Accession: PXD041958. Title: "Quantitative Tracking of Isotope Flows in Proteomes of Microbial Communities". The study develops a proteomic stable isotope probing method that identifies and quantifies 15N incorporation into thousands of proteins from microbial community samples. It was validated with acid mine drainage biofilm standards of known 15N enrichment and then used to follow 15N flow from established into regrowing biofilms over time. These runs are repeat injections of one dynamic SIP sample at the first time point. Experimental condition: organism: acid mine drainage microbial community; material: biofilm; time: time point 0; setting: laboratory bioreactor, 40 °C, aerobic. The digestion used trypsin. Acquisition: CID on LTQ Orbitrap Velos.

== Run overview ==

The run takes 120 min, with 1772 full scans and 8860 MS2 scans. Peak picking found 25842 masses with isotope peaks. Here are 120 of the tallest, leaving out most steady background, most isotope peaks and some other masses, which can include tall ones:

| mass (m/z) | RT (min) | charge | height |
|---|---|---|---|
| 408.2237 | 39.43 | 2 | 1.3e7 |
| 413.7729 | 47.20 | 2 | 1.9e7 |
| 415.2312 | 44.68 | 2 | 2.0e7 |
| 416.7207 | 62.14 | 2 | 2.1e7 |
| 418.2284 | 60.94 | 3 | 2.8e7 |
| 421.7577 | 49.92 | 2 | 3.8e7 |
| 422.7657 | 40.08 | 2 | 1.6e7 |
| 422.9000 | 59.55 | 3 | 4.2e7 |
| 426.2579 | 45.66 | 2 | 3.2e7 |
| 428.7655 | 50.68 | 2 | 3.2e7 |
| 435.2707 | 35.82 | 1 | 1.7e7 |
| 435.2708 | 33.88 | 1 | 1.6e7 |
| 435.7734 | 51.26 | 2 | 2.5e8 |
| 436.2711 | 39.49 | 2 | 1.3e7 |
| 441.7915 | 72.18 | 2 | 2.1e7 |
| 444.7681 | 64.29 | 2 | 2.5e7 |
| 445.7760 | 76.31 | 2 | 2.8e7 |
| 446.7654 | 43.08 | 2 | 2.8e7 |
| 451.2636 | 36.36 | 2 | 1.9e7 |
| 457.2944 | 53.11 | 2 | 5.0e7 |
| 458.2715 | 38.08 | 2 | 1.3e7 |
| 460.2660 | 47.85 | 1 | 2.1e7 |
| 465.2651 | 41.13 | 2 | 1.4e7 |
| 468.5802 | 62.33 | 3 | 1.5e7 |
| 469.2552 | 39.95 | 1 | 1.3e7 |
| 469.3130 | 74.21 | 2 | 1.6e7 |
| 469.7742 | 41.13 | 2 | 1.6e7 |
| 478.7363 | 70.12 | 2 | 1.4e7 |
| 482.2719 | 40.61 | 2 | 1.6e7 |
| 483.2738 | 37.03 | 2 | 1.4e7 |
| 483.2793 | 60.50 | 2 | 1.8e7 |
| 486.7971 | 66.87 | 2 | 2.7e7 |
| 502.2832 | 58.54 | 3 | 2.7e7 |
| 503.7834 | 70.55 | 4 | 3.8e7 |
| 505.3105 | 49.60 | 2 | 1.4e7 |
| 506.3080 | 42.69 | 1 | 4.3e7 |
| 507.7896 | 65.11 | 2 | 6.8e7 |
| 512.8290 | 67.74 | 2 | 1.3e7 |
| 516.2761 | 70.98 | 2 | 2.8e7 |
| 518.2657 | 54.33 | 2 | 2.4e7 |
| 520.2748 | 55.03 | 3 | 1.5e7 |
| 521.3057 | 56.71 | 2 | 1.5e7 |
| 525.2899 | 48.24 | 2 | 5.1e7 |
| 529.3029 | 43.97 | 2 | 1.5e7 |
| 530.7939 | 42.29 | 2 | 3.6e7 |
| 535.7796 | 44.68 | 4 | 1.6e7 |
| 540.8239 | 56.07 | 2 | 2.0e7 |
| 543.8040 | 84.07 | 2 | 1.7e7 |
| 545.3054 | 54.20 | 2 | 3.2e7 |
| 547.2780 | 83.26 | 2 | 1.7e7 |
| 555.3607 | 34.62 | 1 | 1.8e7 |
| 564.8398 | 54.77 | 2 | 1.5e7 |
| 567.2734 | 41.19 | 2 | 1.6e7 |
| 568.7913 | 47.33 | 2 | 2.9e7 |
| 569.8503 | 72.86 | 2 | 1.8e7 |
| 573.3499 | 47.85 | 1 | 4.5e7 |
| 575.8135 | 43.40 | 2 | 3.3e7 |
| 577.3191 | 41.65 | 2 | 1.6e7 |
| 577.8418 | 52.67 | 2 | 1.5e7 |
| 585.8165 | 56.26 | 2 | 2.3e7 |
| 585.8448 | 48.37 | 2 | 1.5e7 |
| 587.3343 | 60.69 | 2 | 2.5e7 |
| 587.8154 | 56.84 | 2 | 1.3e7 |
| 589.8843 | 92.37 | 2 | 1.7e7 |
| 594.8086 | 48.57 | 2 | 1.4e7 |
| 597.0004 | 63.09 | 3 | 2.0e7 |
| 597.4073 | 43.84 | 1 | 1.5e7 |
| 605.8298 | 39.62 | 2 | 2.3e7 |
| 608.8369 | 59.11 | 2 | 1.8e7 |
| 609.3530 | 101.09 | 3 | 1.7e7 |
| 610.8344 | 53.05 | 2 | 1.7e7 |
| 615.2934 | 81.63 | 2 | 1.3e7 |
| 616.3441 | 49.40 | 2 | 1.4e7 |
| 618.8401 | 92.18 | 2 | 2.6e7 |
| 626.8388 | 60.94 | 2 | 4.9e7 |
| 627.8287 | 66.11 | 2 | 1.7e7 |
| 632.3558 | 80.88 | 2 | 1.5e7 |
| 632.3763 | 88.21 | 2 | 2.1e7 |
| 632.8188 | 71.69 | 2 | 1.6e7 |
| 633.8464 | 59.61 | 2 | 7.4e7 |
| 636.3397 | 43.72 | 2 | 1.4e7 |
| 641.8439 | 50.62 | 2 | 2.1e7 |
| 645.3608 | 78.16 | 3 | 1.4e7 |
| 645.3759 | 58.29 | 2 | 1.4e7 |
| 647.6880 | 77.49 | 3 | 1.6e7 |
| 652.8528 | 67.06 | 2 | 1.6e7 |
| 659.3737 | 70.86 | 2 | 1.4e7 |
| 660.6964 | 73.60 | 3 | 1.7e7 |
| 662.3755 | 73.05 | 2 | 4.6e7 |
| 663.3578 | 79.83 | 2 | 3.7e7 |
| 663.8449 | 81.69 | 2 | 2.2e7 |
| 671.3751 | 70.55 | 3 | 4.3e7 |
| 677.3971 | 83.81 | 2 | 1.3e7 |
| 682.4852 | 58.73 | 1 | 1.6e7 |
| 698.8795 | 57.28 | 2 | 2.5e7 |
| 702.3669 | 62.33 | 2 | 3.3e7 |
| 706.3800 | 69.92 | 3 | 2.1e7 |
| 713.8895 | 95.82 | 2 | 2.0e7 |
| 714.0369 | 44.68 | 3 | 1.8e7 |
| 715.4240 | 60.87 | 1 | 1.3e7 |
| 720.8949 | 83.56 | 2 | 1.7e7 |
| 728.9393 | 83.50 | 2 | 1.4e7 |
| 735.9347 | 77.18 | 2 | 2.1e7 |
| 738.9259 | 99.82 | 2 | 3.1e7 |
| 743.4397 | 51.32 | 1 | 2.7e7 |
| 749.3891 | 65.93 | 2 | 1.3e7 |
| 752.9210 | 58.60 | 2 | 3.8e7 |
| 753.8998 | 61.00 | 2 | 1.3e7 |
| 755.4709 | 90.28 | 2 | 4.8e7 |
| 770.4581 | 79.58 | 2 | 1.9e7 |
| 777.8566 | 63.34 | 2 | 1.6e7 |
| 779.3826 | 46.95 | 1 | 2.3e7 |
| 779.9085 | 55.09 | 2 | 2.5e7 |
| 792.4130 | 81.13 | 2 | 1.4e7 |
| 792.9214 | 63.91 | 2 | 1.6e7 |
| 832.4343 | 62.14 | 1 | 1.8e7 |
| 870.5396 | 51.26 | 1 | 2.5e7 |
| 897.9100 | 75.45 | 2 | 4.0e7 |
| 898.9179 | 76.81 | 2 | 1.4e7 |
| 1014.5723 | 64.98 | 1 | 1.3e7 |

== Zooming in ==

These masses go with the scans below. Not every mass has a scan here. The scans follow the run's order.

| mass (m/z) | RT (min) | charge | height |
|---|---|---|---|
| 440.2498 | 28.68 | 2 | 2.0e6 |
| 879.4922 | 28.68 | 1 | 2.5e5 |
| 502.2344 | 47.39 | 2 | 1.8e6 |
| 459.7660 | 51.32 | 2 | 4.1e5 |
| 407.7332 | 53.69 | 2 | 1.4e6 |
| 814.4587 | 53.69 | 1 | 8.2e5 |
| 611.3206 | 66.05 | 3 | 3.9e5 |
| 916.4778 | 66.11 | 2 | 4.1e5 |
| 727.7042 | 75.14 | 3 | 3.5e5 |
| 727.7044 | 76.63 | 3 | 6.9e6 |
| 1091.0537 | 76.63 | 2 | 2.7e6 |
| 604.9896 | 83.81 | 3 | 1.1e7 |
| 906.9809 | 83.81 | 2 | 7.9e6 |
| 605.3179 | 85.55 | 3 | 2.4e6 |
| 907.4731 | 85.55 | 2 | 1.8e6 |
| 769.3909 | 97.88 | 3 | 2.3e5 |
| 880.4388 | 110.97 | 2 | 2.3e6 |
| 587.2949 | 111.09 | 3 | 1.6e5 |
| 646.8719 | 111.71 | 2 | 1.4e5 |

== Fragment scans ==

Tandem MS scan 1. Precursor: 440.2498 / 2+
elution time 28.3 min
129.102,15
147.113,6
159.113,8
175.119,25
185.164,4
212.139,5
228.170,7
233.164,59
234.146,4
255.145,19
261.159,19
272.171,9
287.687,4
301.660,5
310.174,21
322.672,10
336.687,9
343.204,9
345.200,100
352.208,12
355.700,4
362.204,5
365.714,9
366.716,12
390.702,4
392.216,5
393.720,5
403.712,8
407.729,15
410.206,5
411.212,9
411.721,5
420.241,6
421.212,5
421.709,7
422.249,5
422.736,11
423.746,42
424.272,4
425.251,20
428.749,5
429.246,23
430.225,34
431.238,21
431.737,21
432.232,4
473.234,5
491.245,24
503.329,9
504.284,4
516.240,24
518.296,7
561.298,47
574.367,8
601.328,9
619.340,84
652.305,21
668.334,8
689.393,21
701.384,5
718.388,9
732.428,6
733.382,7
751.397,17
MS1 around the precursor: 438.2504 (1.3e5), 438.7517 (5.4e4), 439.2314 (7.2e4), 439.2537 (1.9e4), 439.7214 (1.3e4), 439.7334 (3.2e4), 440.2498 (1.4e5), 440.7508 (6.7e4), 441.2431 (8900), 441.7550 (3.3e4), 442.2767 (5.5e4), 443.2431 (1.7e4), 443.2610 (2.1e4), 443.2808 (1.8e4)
Suggested sequence: FLKEQSK
Probability: 99%
Annotation:
147.113	y1 +K
234.146	y2 +S
362.204	y3 +Q
491.245	y4 +E
619.340	y5 +K
310.174	y5^2
732.428	y6 +L
366.716	y6^2
261.159	b2 +FL
518.296	b4 +KE
733.382	b6 +QS
129.102	y1-H2O
473.234	y4-H2O
601.328	y5-H2O
301.660	y5-NH3^2
233.164	a2
431.737	p-NH3^2

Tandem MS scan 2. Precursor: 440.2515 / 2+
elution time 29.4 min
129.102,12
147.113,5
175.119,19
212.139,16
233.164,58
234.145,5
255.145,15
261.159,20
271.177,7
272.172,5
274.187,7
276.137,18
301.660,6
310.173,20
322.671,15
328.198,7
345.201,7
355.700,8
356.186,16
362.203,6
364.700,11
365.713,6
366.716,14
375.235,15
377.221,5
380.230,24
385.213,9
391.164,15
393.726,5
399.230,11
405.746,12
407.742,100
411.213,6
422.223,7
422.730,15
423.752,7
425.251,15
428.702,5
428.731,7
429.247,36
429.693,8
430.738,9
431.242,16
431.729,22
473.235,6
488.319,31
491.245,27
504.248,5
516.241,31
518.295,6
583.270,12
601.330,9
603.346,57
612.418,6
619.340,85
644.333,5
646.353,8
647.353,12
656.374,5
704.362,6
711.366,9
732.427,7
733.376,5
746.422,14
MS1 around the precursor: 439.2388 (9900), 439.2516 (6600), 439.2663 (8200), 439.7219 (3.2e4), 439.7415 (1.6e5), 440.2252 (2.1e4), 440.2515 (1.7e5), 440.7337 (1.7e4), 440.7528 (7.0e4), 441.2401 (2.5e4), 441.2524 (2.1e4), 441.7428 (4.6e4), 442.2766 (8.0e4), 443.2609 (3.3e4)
The same precursor as scan 1. Recurring here: that scan's y1, y2, y3, y4, y5, y5^2, y6 and y6^2.
Suggested sequence: FLKEQSK
Probability: 99%
Annotation:
147.113	y1 +K
234.145	y2 +S
362.203	y3 +Q
491.245	y4 +E
619.340	y5 +K
310.173	y5^2
732.427	y6 +L
366.716	y6^2
261.159	b2 +FL
518.295	b4 +KE
646.353	b5 +Q
129.102	y1-H2O
473.235	y4-H2O
601.330	y5-H2O
301.660	y5-NH3^2
233.164	a2
431.242	p-H2O^2

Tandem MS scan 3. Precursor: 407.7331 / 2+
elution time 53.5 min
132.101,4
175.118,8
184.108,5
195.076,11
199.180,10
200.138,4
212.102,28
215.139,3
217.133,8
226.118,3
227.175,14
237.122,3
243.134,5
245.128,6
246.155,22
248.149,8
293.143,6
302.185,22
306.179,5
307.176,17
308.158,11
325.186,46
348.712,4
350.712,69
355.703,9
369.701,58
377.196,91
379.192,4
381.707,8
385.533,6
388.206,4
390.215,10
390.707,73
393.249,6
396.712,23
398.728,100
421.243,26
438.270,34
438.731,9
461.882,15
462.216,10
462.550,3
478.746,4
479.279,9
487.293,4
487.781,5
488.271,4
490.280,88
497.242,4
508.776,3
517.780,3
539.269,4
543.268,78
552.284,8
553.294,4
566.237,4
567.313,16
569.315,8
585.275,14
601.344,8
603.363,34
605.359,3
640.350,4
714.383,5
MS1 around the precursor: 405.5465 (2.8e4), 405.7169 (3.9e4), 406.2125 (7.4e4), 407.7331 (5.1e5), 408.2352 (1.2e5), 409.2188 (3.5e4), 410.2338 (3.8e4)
Suggested sequence: NPLLMAR
Probability: 99%
Annotation:
175.118	y1 +R
246.155	y2 +A
377.196	y3 +M
490.280	y4 +L
603.363	y5 +L
302.185	y5^2
350.712	y6^2 +P
212.102	b2 +NP
325.186	b3 +L
438.270	b4 +L
569.315	b5 +M
640.350	b6 +A
195.076	b2-NH3
307.176	b3-H2O
308.158	b3-NH3
421.243	b4-NH3
552.284	b5-NH3
184.108	a2
398.728	p-H2O^2
199.180	internal LL-CO
227.175	internal LL

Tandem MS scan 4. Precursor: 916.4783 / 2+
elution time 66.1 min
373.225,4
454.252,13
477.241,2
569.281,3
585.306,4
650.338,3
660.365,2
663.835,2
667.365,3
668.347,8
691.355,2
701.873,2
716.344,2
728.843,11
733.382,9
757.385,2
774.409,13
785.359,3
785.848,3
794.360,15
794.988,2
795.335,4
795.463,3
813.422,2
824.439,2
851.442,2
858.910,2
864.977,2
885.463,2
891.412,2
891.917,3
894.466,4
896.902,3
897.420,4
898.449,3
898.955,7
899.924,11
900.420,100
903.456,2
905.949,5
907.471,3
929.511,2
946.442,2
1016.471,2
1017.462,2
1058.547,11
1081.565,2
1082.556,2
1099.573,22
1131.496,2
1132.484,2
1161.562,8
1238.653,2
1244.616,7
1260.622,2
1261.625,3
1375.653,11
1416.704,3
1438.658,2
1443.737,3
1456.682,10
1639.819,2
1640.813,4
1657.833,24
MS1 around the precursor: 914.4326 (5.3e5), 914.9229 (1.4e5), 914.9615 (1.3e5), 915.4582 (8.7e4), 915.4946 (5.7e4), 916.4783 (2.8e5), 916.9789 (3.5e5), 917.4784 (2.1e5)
Suggested sequence: MLANFRPVENATVVDR
Probability: 90%
Annotation:
660.365	y6
774.409	y7 +N
903.456	y8 +E
1099.573	y10 +PV
701.873	y12^2 +FR
733.382	b6
929.511	b8 +PV
1058.547	b9 +E
1443.737	b13
1657.833	b15 +VD
757.385	y7-NH3
1081.565	y10-H2O
1082.556	y10-NH3
1238.653	y11-NH3
663.835	b12-H2O^2
1639.819	b15-H2O
1640.813	b15-NH3
907.471	p-H2O^2

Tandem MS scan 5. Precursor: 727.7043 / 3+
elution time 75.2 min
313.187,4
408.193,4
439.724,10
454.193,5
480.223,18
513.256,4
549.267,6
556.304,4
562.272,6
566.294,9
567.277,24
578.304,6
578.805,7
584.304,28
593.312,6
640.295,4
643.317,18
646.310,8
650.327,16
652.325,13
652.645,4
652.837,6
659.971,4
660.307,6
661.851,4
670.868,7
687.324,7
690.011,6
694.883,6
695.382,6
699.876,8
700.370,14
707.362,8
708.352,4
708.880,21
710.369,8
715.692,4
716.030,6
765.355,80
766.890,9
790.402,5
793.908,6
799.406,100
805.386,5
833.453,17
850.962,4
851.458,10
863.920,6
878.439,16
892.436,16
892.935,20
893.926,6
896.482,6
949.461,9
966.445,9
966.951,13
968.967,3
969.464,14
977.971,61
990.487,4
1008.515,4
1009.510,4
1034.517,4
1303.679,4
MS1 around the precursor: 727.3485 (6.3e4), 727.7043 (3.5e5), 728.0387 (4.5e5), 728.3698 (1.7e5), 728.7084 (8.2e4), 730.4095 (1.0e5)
Suggested sequence: ILGNGEPSKPYFIDGISMSR
Probability: 99%
Annotation:
480.223	y4
593.312	y5 +I
650.327	y6 +G
765.355	y7 +D
878.439	y8 +I
439.724	y8^2
513.256	y9^2 +F
643.317	y11^2 +PY
707.362	y12^2 +K
799.406	y14^2 +PS
863.920	y15^2 +E
892.436	y16^2 +G
949.461	y17^2 +N
977.971	y18^2 +G
1034.517	y19^2 +L
690.011	y19^3
584.304	b6
896.482	b9 +PSK
578.805	b11^2 +PY
1303.679	b12 +F
708.880	b13^2 +I
851.458	b16^2 +DGI
790.402	y14-H2O^2
968.967	y18-H2O^2
969.464	y18-NH3^2
566.294	b6-H2O
567.277	b6-NH3
699.876	b13-H2O^2
700.370	b13-NH3^2
313.187	internal PSK
408.193	internal PYF
892.935	y16^2 M+1

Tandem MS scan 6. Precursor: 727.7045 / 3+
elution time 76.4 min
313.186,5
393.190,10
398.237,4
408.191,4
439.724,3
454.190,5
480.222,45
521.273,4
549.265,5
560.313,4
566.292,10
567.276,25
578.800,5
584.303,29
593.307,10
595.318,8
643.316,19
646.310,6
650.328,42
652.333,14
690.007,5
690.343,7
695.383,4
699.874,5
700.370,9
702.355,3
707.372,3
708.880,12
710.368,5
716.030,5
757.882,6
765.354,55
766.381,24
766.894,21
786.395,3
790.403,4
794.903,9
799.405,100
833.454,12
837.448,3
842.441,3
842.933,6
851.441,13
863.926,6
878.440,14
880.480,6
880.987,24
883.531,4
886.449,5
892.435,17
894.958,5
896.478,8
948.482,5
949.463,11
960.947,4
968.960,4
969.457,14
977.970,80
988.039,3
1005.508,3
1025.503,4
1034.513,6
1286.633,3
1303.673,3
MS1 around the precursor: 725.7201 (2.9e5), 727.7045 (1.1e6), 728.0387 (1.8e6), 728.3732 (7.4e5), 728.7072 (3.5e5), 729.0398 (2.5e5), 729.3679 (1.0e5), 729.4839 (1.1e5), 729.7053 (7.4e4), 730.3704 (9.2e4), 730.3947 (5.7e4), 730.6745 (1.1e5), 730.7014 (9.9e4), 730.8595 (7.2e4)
Same precursor as scan 5. The peaks in common include scan 5's y12^2, y14^2, y15^2, y16^2, y17^2, y18^2, y19^2 and y19^3.
Suggested sequence: ILGNGEPSKPYFIDGISMSR
Probability: 99%
Annotation:
393.190	y3 +MSR
480.222	y4 +S
593.307	y5 +I
650.328	y6 +G
765.354	y7 +D
878.440	y8 +I
439.724	y8^2
1025.503	y9 +F
643.316	y11^2 +PY
707.372	y12^2 +K
799.405	y14^2 +PS
863.926	y15^2 +E
892.435	y16^2 +G
949.463	y17^2 +N
977.970	y18^2 +G
1034.513	y19^2 +L
690.007	y19^3
398.237	b4
584.303	b6 +GE
896.478	b9 +PSK
578.800	b11^2 +PY
1303.673	b12 +F
652.333	b12^2
708.880	b13^2 +I
766.381	b14^2 +D
794.903	b15^2 +G
851.441	b16^2 +I
894.958	b17^2 +S
790.403	y14-H2O^2
968.960	y18-H2O^2
969.457	y18-NH3^2
566.292	b6-H2O
567.276	b6-NH3
1286.633	b12-NH3
699.874	b13-H2O^2
700.370	b13-NH3^2
757.882	b14-NH3^2
786.395	b15-NH3^2
842.441	b16-H2O^2
842.933	b16-NH3^2
886.449	b17-NH3^2
313.186	internal PSK
408.191	internal PYF
521.273	internal PYFI
690.343	y19^3 M+1

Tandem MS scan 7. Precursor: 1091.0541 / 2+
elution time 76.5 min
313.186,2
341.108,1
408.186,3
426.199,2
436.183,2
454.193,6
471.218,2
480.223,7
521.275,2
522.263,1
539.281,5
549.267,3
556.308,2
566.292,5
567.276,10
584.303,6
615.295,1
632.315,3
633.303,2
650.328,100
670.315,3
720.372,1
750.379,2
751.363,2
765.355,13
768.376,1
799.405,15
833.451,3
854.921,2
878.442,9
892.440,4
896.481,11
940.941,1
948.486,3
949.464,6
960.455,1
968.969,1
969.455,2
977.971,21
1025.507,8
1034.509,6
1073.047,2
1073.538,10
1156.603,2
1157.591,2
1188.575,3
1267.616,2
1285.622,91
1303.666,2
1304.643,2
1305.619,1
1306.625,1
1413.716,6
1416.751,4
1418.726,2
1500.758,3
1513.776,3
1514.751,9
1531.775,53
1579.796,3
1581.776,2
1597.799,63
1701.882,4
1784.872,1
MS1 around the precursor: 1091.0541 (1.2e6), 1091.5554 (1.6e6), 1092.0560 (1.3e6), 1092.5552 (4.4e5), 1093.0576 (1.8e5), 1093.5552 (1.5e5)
The same neutral mass as scan 6, in a different charge state and at about the same time. Shared peaks include scan 6's y7, y8, y9, y14^2, y16^2, y17^2, y18^2 and y19^2.
Suggested sequence: ILGNGEPSKPYFIDGISMSR
Probability: 99%
Annotation:
480.223	y4
650.328	y6 +GI
765.355	y7 +D
878.442	y8 +I
1025.507	y9 +F
1188.575	y10 +Y
1285.622	y11 +P
1413.716	y12 +K
1500.758	y13 +S
1597.799	y14 +P
799.405	y14^2
892.440	y16^2 +GE
949.464	y17^2 +N
977.971	y18^2 +G
1034.509	y19^2 +L
584.303	b6
896.481	b9 +PSK
1156.603	b11 +PY
1303.666	b12 +F
1416.751	b13 +I
1531.775	b14 +D
1701.882	b16 +GI
632.315	y6-H2O
633.303	y6-NH3
1267.616	y11-H2O
1579.796	y14-H2O
854.921	y15-H2O^2
940.941	y17-NH3^2
968.969	y18-H2O^2
969.455	y18-NH3^2
566.292	b6-H2O
567.276	b6-NH3
750.379	b8-H2O
751.363	b8-NH3
1513.776	b14-H2O
1514.751	b14-NH3
556.308	a6
313.186	internal PSK
521.275	internal PYFI
720.372	internal PSKPYF

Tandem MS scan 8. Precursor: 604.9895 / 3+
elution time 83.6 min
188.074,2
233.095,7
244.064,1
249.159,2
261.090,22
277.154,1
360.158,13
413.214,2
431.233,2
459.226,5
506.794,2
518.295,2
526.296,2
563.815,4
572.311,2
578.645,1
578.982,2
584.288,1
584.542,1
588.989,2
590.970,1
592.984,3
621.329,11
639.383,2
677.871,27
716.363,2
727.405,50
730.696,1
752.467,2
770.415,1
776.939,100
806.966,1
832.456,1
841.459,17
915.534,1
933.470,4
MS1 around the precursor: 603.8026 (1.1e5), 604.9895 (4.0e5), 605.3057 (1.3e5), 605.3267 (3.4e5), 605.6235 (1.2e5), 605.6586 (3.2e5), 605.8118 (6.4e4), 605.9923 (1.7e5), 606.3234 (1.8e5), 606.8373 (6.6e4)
Suggested sequence: MEVVLDNPYILIHEK
Probability: 99%
Annotation:
413.214	y3 +HEK
526.296	y4 +I
639.383	y5 +L
752.467	y6 +I
915.534	y7 +Y
506.794	y8^2 +P
563.815	y9^2 +N
621.329	y10^2 +D
677.871	y11^2 +L
727.405	y12^2 +V
776.939	y13^2 +V
518.295	y13^3
841.459	y14^2 +E
261.090	b2 +ME
360.158	b3 +V
459.226	b4 +V
572.311	b5 +L
832.456	y14-H2O^2
233.095	a2
431.233	a4
249.159	internal YI-CO
277.154	internal YI

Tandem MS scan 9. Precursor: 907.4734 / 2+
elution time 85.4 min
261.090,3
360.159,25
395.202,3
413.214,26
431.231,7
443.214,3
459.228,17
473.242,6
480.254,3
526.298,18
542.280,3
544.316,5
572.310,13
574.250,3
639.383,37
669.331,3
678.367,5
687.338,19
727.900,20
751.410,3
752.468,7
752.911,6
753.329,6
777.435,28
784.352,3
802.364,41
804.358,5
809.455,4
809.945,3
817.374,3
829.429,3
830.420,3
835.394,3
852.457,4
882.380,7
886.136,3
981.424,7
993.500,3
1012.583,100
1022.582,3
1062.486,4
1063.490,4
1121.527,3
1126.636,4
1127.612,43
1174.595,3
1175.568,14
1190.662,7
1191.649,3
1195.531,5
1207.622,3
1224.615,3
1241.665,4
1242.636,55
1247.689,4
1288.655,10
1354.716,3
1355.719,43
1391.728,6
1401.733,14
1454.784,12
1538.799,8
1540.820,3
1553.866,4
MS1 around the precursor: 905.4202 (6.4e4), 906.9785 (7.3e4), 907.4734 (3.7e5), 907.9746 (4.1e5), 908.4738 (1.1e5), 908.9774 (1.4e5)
Relative to scan 8, the neutral mass is about 0.99 Da heavier. Recurring here: scan 8's b2, b3, b4, b5, y3, y4, y5 and y6. Shifted by that mass, divided by the ion's charge: that scan's y11^2 to 678.367, y12^2 to 727.900, y13^2 to 777.435.
Suggested sequence: MEVVLDN[+0.9840]PYILIHEK
Probability: 99%
Annotation:
413.214	y3 +HEK
526.298	y4 +I
639.383	y5 +L
752.468	y6 +I
1012.583	y8 +PY
1127.612	y9 +N[+0.9840]
1242.636	y10 +D
1355.719	y11 +L
678.367	y11^2
1454.784	y12 +V
727.900	y12^2
1553.866	y13 +V
777.435	y13^2
261.090	b2 +ME
360.159	b3 +V
459.228	b4 +V
572.310	b5 +L
687.338	b6 +D
802.364	b7 +N[+0.9840]
1062.486	b9 +PY
1175.568	b10 +I
1288.655	b11 +L
1401.733	b12 +I
1538.799	b13 +H
395.202	y3-H2O
1224.615	y10-H2O
669.331	b6-H2O
784.352	b7-H2O
431.231	a4
544.316	a5
443.214	internal VLDN[+0.9840]
1063.490	b9 M+1

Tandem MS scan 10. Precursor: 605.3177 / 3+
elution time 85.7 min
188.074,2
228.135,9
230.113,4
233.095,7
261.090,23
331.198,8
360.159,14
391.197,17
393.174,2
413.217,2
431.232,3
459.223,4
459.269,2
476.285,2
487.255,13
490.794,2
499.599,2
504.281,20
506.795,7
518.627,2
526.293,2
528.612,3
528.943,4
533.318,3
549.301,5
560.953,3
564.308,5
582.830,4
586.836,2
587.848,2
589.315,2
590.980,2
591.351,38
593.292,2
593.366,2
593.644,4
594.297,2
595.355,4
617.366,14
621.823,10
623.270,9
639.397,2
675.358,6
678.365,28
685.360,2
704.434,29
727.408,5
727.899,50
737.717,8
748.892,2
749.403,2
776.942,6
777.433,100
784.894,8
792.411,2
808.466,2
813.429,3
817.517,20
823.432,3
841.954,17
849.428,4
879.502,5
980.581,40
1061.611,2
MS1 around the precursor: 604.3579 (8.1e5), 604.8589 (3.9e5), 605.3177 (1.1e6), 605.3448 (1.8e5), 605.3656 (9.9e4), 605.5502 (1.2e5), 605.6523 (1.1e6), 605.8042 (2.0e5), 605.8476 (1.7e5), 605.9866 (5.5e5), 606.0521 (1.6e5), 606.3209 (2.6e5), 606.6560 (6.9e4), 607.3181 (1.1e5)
Same neutral mass as scan 9, in a different charge state and at about the same time. Shared peaks include that scan's b2, b3, b4, y3, y4, y11^2, y12^2 and y13^2.
Suggested sequence: MEVVLDN[+0.9840]PYILIHEK
Probability: 99%
Annotation:
413.217	y3 +HEK
526.293	y4 +I
506.795	y8^2
564.308	y9^2 +N[+0.9840]
621.823	y10^2 +D
678.365	y11^2 +L
727.899	y12^2 +V
777.433	y13^2 +V
518.627	y13^3
841.954	y14^2 +E
261.090	b2 +ME
360.159	b3 +V
459.223	b4 +V
233.095	a2
431.232	a4

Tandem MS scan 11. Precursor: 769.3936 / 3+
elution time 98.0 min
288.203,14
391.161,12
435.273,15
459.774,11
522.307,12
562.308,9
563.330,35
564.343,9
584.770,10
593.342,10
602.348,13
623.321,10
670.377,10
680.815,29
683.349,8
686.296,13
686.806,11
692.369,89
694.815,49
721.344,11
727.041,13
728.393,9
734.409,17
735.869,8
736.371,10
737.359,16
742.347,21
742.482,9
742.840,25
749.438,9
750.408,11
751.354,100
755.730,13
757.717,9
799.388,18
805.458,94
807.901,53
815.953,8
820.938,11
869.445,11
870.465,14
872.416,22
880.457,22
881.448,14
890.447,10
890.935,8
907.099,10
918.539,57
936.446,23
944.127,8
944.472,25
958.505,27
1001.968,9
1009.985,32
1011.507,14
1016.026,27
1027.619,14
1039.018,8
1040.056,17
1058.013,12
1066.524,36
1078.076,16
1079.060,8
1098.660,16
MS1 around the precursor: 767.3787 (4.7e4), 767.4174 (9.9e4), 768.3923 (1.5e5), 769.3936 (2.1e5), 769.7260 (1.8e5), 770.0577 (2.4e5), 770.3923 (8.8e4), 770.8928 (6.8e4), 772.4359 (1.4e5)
Suggested sequence: AGFDGVEIHGANGYLIEQFLR
Probability: 90%
Annotation:
288.203	y2 +LR
435.273	y3 +F
563.330	y4 +Q
692.369	y5 +E
805.458	y6 +I
918.539	y7 +L
459.774	y7^2
880.457	y15^2
958.505	y17^2 +GV
1016.026	y18^2 +D
391.161	b4
584.770	b12^2
694.815	b14^2 +GY
751.354	b15^2 +L
807.901	b16^2 +I
872.416	b17^2 +E
936.446	b18^2 +Q
1009.985	b19^2 +F
1066.524	b20^2 +L
686.296	b14-NH3^2
742.347	b15-H2O^2
742.840	b15-NH3^2
799.388	b16-NH3^2
1058.013	b20-NH3^2

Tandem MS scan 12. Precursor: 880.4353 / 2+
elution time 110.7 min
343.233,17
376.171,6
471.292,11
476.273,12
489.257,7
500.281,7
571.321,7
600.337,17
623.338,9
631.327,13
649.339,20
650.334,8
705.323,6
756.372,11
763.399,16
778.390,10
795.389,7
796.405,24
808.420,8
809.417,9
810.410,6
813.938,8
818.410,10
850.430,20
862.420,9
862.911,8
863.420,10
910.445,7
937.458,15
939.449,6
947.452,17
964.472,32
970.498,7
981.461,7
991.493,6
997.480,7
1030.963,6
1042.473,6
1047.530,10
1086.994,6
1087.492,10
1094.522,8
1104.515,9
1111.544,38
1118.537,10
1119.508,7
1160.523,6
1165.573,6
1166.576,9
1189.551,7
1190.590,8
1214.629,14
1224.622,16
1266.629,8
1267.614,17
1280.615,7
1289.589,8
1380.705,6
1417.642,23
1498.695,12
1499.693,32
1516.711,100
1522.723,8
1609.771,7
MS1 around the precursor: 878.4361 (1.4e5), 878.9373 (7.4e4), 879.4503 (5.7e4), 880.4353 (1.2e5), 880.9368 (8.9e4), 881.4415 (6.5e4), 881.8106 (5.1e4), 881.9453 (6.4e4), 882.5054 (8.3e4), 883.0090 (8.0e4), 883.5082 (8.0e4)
Suggested sequence: GLFSMLFNSYEQVPK
Probability: 99%
Annotation:
343.233	y3 +VPK
471.292	y4 +Q
600.337	y5 +E
763.399	y6 +Y
850.430	y7 +S
964.472	y8 +N
1111.544	y9 +F
1224.622	y10 +L
795.389	y13^2 +FSM
649.339	b6
796.405	b7 +F
910.445	b8 +N
997.480	b9 +S
1289.589	b11 +YE
1417.642	b12 +Q
1516.711	b13 +V
947.452	y8-NH3
1094.522	y9-NH3
631.327	b6-H2O
778.390	b7-H2O
1498.695	b13-H2O
1499.693	b13-NH3

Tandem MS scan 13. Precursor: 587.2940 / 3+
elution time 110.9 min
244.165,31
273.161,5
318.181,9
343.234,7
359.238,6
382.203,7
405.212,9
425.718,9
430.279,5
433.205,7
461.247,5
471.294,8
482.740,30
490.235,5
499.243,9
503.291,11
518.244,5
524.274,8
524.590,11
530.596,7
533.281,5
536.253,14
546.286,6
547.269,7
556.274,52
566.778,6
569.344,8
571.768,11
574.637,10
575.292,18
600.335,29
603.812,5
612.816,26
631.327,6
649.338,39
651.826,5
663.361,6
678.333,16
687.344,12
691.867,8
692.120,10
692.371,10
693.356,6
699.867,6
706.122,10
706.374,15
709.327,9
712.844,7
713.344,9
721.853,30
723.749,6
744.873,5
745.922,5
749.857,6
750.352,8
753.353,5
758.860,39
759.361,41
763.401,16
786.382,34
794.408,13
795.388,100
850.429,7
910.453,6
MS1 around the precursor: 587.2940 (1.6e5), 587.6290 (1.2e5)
Same neutral mass as scan 12, in a different charge state and at about the same time. Shared peaks include that scan's b6, b8, y3, y4, y5, y6, y7 and y13^2.
Suggested sequence: GLFSMLFNSYEQVPK
Probability: 99%
Annotation:
244.165	y2 +PK
343.234	y3 +V
471.294	y4 +Q
600.335	y5 +E
763.401	y6 +Y
382.203	y6^2
850.429	y7 +S
425.718	y7^2
482.740	y8^2 +N
556.274	y9^2 +F
612.816	y10^2 +L
678.333	y11^2 +M
721.853	y12^2 +S
795.388	y13^2 +F
530.596	y13^3
318.181	b3 +GLF
405.212	b4 +S
536.253	b5 +M
649.338	b6 +L
910.453	b8 +FN
547.269	y9-H2O^2
603.812	y10-H2O^2
712.844	y12-H2O^2
713.344	y12-NH3^2
786.382	y13-H2O^2
518.244	b5-H2O
631.327	b6-H2O

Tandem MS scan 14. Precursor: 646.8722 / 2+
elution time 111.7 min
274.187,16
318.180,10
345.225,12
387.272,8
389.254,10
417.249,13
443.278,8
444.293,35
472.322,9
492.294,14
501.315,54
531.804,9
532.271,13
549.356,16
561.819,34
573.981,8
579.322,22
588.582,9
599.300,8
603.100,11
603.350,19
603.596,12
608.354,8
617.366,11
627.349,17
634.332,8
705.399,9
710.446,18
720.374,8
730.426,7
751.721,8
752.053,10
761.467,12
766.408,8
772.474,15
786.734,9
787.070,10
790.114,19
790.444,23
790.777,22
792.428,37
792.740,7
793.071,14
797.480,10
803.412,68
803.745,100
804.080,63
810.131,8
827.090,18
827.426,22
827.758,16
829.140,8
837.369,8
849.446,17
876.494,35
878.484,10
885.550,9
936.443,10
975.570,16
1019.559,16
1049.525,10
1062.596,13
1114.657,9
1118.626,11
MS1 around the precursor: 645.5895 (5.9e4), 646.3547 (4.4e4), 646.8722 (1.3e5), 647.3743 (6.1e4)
Suggested sequence: GIFVN[+0.9840]IFGGIVR
Probability: 99%
Annotation:
274.187	y2 +VR
387.272	y3 +I
444.293	y4 +G
501.315	y5 +G
761.467	y7 +IF
876.494	y8 +N[+0.9840]
975.570	y9 +V
561.819	y10^2 +F
318.180	b3 +GIF
417.249	b4 +V
532.271	b5 +N[+0.9840]
792.428	b7 +IF
849.446	b8 +G
1019.559	b10 +GI
1118.626	b11 +V
627.349	b6-H2O
389.254	a4

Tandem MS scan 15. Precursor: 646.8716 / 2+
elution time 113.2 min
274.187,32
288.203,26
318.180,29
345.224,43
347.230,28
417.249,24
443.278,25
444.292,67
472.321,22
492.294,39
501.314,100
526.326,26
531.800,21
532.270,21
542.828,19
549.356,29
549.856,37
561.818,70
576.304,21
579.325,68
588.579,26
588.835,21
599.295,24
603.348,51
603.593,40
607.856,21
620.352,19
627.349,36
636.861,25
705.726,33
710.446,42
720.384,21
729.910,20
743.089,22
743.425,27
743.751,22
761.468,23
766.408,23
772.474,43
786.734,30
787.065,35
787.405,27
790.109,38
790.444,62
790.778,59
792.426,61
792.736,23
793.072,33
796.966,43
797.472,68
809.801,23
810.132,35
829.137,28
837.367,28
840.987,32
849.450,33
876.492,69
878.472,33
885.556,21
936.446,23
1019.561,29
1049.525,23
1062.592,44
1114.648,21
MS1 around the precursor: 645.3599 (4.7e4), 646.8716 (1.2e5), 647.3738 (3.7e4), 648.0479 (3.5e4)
The same precursor as scan 14. Recurring here: that scan's b8, b10, y2, y4, y5, y7, y8 and y10^2.
Suggested sequence: GIFVN[+0.9840]IFGGIVR
Probability: 99%
Annotation:
274.187	y2 +VR
444.292	y4 +GI
501.314	y5 +G
761.468	y7 +IF
876.492	y8 +N[+0.9840]
561.818	y10^2 +FV
318.180	b3 +GIF
417.249	b4 +V
532.270	b5 +N[+0.9840]
792.426	b7 +IF
849.450	b8 +G
1019.561	b10 +GI
627.349	b6-H2O

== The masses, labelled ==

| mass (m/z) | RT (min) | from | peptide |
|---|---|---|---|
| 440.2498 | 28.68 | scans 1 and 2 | FLKEQSK |
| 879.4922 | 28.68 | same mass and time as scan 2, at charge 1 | FLKEQSK |
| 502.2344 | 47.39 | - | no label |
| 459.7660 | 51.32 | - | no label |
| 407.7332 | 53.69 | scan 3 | NPLLMAR |
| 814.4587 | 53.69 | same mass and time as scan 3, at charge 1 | NPLLMAR |
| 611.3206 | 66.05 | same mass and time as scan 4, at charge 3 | MLANFRPVENATVVDR |
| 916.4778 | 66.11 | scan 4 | MLANFRPVENATVVDR |
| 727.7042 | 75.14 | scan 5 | ILGNGEPSKPYFIDGISMSR |
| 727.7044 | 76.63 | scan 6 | ILGNGEPSKPYFIDGISMSR |
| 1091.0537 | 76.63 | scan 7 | ILGNGEPSKPYFIDGISMSR |
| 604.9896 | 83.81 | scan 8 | MEVVLDNPYILIHEK |
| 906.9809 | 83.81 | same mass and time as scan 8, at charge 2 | MEVVLDNPYILIHEK |
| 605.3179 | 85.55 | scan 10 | MEVVLDN[+0.9840]PYILIHEK |
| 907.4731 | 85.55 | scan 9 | MEVVLDN[+0.9840]PYILIHEK |
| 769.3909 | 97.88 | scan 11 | AGFDGVEIHGANGYLIEQFLR |
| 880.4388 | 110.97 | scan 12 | GLFSMLFNSYEQVPK |
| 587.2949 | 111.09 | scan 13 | GLFSMLFNSYEQVPK |
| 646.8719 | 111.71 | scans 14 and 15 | GIFVN[+0.9840]IFGGIVR |